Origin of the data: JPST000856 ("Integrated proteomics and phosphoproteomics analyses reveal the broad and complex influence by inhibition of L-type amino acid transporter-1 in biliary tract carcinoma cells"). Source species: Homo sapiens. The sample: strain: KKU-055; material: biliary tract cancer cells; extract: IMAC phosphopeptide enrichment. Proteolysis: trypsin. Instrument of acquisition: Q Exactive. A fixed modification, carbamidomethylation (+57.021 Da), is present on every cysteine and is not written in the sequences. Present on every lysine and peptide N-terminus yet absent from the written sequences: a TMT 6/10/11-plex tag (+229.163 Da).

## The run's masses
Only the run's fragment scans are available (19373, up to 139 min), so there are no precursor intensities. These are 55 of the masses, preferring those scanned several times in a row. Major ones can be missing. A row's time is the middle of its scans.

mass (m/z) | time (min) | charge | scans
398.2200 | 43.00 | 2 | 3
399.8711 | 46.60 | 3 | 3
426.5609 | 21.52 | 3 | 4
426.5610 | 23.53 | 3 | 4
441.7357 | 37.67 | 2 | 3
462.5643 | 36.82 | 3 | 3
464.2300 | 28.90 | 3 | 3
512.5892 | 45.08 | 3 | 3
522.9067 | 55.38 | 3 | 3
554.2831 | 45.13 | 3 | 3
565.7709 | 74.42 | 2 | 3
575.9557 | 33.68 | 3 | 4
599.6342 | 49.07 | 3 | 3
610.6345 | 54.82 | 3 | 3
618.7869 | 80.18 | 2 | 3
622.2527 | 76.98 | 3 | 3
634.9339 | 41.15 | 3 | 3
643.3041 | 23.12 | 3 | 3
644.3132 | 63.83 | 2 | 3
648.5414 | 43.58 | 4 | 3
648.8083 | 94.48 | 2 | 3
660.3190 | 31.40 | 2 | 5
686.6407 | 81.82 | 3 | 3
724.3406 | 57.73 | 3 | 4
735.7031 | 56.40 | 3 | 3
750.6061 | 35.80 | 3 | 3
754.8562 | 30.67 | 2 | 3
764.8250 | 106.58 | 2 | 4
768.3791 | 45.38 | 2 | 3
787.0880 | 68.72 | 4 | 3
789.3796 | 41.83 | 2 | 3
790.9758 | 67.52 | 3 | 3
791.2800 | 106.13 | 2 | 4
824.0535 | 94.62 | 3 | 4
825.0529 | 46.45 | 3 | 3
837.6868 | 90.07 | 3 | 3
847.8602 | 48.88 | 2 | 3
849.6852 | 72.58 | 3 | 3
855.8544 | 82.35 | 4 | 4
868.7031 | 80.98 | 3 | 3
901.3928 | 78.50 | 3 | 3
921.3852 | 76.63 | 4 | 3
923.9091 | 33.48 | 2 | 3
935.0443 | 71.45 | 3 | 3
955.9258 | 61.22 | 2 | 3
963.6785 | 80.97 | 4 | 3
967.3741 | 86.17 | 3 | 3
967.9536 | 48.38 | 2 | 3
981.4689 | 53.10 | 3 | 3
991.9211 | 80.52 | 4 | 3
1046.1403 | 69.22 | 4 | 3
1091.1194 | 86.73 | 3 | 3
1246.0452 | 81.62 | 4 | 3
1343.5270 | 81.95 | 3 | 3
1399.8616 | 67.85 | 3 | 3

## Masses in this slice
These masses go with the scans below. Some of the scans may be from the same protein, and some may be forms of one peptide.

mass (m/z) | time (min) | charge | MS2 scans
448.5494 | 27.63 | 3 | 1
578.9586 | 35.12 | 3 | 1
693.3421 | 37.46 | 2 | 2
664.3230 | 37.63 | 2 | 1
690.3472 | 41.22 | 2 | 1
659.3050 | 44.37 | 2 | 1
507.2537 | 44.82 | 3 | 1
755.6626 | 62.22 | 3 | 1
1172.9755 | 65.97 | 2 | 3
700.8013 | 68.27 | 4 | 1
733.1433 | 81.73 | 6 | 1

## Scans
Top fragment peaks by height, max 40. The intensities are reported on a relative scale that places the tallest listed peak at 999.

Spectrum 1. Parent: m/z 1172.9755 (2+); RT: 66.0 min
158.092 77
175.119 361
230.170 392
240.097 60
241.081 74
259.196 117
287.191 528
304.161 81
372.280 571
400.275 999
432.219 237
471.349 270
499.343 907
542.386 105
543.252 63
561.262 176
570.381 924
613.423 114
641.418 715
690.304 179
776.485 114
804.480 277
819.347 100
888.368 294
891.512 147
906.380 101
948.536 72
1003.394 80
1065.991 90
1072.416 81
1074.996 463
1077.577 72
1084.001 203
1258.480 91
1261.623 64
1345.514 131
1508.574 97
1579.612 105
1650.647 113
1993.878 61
Leading candidate: GLVAAYSGES[+79.9663]DS[+79.9663]EEEQER (0.99)
Peak assignments: b2 (400.275), b4 (570.381), b3 (499.343), b5 (641.418), a2 (372.280), b1 (287.191), tag ion (230.170), y1 (175.119), y7-H3PO4 (888.368), b6 (804.480), a3 (471.349), y3 (432.219), y5 (690.304), y4 (561.262), b7 (891.512), a1 (259.196), a5 (613.423), a6 (776.485), a4 (542.386), y6 (819.347), y2 (304.161), y8-H3PO4 (1003.394), y1-NH3 (158.092), b8 (948.536), b9 (1077.577), b11-H3PO4 (1261.623), y4-H2O (543.252)

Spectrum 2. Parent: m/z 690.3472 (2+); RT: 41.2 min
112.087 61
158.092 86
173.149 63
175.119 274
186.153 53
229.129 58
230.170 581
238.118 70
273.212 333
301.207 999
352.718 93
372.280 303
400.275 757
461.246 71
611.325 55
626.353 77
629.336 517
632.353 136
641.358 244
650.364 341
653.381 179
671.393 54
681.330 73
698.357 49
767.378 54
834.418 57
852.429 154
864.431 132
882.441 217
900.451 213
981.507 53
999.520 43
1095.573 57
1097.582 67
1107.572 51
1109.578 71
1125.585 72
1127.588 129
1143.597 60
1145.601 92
Leading candidate: AVPSS[+79.9663]PAGSAAR (0.95)
Peak assignments: b1 (301.207), b2 (400.275), tag ion (230.170), y7 (629.336), a1 (273.212), a2 (372.280), y1 (175.119), precursor-H3PO4^2+ (641.358), y10-H3PO4 (882.441), b5-H3PO4 (653.381), y1-NH3 (158.092), y5 (461.246), imm R-NH3 (112.087), y2-NH3 (229.129), y7-H2O (611.325), y11-H3PO4 (981.507), y8-H3PO4 (698.357)

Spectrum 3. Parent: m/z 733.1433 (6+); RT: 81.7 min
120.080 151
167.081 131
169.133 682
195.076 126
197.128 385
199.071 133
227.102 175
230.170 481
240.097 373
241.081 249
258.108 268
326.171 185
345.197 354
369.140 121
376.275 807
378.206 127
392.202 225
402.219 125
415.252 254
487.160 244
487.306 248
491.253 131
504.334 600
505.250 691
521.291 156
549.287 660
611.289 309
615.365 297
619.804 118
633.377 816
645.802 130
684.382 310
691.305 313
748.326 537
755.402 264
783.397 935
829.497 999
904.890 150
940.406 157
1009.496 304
Leading candidate: not identified

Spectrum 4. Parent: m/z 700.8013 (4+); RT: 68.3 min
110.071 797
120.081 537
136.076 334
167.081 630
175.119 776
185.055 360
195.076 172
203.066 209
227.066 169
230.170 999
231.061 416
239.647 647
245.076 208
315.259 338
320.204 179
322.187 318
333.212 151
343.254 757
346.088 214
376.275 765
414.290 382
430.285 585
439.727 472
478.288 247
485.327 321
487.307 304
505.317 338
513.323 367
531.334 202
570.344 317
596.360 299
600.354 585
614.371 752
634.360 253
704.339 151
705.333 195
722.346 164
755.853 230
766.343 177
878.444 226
Leading candidate: LSTT[+79.9663]PS[+79.9663]PTS[+79.9663]SLHEDGVEDFRR (0.25) or LSTT[+79.9663]PS[+79.9663]PTSS[+79.9663]LHEDGVEDFRR (0.25) or LSTT[+79.9663]PS[+79.9663]PT[+79.9663]SSLHEDGVEDFRR (0.15) or LSTT[+79.9663]PSPTS[+79.9663]S[+79.9663]LHEDGVEDFRR (0.05) or anything else (0.30)
Same sequence; the site is what is uncertain.
Peak assignments (top candidate): tag ion (230.170), imm H (110.071), y1 (175.119), b1 (343.254), b4-H3PO4 (614.371), y3^2+ (239.647), b2 (430.285), imm F (120.081), y7^2+ (439.727), b3-H2O (513.323), a1 (315.259), y3 (478.288), y7 (878.444), int(ED) (245.076), b3 (531.334), y5-NH3 (705.333), int(ED-H2O) (227.066)

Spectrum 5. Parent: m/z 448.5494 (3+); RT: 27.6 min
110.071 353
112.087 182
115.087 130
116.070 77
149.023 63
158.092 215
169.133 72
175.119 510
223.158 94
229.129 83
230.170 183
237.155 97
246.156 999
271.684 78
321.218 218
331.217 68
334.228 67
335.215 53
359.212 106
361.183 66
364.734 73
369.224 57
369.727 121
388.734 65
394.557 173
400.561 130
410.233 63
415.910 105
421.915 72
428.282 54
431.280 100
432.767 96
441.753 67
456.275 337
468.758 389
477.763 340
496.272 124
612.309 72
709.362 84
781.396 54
Leading candidate: SRPVS[+79.9663]M[+15.9949]DAR (0.99)
Peak assignments: y2 (246.156), y1 (175.119), b2-NH3 (456.275), y1-NH3 (158.092), tag ion (230.170), imm R-NH3 (112.087), b5-H3PO4^2+ (369.727), b2^2+ (237.155), y2-NH3 (229.129), y3 (361.183), b4^2+ (335.215)

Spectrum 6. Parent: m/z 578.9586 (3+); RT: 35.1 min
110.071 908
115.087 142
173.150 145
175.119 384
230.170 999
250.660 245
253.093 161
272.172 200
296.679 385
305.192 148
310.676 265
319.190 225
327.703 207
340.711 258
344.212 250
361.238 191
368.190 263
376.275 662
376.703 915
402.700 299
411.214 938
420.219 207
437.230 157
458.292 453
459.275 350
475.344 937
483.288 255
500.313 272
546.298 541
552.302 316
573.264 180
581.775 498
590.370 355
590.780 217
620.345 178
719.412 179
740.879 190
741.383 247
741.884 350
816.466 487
Leading candidate: NRHDS[+79.9663]PEDVK (0.99)
Peak assignments: tag ion (230.170), b5-H3PO4^2+ (411.214), y2 (475.344), b4^2+ (376.703), imm H (110.071), y1 (376.275), precursor-H3PO4^3+ (546.298), b8-H3PO4^2+ (581.775), y5 (816.466), y3 (590.370), b2 (500.313), b3-NH3^2+ (310.676), b4-NH3^2+ (368.190), b2-NH3 (483.288), b1 (344.212), b2^2+ (250.660), b3^2+ (319.190), y4 (719.412), b3-NH3 (620.345), int(HD) (253.093)

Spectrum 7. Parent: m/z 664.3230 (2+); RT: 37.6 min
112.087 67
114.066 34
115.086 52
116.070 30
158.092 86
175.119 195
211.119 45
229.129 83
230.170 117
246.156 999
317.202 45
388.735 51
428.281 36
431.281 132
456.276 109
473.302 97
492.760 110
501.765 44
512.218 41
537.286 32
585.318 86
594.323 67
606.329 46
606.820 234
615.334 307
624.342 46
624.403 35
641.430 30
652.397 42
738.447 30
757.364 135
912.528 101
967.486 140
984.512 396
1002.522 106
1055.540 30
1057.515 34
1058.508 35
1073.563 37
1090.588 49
Leading candidate: SRPVS[+79.9663]MDAR (0.99)
Peak assignments: y2 (246.156), b7-H3PO4 (984.512), precursor-H3PO4^2+ (615.334), y1 (175.119), y7-H3PO4 (757.364), tag ion (230.170), b7-H3PO4^2+ (492.760), b2-NH3 (456.276), b2 (473.302), y1-NH3 (158.092), y2-NH3 (229.129), imm R-NH3 (112.087), b1 (317.202), b4-NH3 (652.397), b8-H3PO4 (1055.540), b5-H3PO4 (738.447)

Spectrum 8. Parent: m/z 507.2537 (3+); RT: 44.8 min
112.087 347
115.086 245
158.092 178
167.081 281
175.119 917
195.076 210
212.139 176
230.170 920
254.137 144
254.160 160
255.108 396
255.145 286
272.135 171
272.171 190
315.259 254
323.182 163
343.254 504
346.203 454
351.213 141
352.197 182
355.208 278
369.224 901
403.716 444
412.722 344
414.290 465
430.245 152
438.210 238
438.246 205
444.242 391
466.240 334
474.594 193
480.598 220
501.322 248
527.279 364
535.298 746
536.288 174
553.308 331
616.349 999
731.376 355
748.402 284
Leading candidate: LASDDRPS[+79.9663]PPR (0.99)
Peak assignments: b4 (616.349), tag ion (230.170), y1 (175.119), y3 (369.224), y5-H3PO4 (535.298), b1 (343.254), b2 (414.290), y6-H3PO4^2+ (346.203), y7-H3PO4^2+ (403.716), b6^2+ (444.242), b8-H3PO4^2+ (527.279), b5 (731.376), imm R-NH3 (112.087), y2-NH3 (255.145), a1 (315.259), b3 (501.322), y4-H3PO4 (438.246), precursor-H3PO4^3+ (474.594), y2 (272.171), y3-NH3 (352.197), y1-NH3 (158.092), int(DR) (272.135), y2-H2O (254.160), y3-H2O (351.213)

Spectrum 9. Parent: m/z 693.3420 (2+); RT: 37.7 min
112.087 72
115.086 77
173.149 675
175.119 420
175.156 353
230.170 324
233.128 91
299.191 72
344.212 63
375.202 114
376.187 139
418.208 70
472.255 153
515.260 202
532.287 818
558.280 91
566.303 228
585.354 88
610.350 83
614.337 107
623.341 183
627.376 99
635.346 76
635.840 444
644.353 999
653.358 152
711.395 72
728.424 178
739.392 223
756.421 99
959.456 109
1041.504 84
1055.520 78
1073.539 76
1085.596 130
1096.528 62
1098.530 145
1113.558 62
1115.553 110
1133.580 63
Leading candidate: NPNPSPT[+79.9663]PPR (0.85) or NPNPS[+79.9663]PTPPR (0.05)
Same sequence; the site is what is uncertain.
Peak assignments (top candidate): precursor-H3PO4^2+ (644.353), y1 (175.119), tag ion (230.170), b5 (739.392), b4-NH3 (635.346), a5 (711.395), imm R-NH3 (112.087), b1 (344.212)

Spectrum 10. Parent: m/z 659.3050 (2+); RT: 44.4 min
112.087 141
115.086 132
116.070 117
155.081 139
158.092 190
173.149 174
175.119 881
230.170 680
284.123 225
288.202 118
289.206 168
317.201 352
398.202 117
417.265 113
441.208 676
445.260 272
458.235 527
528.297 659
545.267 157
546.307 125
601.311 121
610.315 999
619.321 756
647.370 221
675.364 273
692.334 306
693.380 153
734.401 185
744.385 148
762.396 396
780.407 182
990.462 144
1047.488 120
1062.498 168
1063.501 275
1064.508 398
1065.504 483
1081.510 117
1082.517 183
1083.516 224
Leading candidate: SQT[+79.9663]FSPGER (0.65) or SQTFS[+79.9663]PGER (0.30)
Same sequence; the site is what is uncertain.
Peak assignments (top candidate): precursor-H3PO4^2+ (610.315), y1 (175.119), tag ion (230.170), y4-NH3 (441.208), b3-H3PO4 (528.297), y4 (458.235), b5-H3PO4 (762.396), b1 (317.201), y6 (692.334), b4-H3PO4 (675.364), b2 (445.260), int(PGE) (284.123), y1-NH3 (158.092), a1 (289.206), y5 (545.267), imm R-NH3 (112.087), int(PG) (155.081), a2 (417.265)

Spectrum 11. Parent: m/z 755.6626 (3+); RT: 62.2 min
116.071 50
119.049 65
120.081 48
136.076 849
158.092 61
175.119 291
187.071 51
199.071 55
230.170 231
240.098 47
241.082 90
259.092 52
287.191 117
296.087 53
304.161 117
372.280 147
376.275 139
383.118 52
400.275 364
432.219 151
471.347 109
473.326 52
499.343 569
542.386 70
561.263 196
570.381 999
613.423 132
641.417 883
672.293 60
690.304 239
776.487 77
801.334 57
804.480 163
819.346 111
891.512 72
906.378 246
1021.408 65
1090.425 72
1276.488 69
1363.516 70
Compared with scan 1, this peptide measures about 79.97 Da lighter. Recurring here: that scan's b6, b7, y1, y2, y3, y4, y5 and y6.
Leading candidate: GLVAAYSGES[+79.9663]DSEEEQER (0.98)
Peak assignments: b4 (570.381), b5 (641.417), imm Y (136.076), b3 (499.343), b2 (400.275), y1 (175.119), y7 (906.378), y5 (690.304), tag ion (230.170), y4 (561.263), b6 (804.480), y3 (432.219), a2 (372.280), a5 (613.423), y2 (304.161), b1 (287.191), y6 (819.346), a3 (471.347), int(EE-H2O) (241.082), a6 (776.487), b7 (891.512), y9-H3PO4 (1090.425), a4 (542.386), y12-H3PO4 (1363.516), y11-H3PO4 (1276.488), y8 (1021.408), y1-NH3 (158.092), y5-H2O (672.293), y6-H2O (801.334), int(EE) (259.092), int(GE) (187.071)

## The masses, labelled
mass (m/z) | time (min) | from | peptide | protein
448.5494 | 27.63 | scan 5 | SRPVS[+79.9663]M[+15.9949]DAR | STK10
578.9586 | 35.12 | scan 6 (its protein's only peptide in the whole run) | NRHDS[+79.9663]PEDVK | STIP1 (rests on one peptide)
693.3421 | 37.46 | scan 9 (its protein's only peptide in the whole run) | NPNPSPT[+79.9663]PPR (site uncertain) | KAT2B (rests on one peptide)
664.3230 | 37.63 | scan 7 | SRPVS[+79.9663]MDAR | STK10
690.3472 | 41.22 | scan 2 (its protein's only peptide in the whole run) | AVPSS[+79.9663]PAGSAAR | CCDC117 (rests on one peptide)
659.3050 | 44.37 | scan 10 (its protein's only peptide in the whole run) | SQT[+79.9663]FSPGER (site uncertain) | WWC2 (rests on one peptide)
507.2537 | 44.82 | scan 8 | LASDDRPS[+79.9663]PPR | RBM10
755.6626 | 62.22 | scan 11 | GLVAAYSGES[+79.9663]DSEEEQER | RBM10
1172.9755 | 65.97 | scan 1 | GLVAAYSGES[+79.9663]DS[+79.9663]EEEQER | RBM10
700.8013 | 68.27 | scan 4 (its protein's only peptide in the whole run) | LSTT[+79.9663]PS[+79.9663]PTS[+79.9663]SLHEDGVEDFRR (only a guess) | TOX4, if the peptide is right (rests on one peptide)
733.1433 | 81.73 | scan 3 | unknown | -

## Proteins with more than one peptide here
- Scans 1, 8 and 11: 2 peptides of RNA-binding protein 10 (RBM10, P98175). These scans cover residues 716-744 of its 930 residues.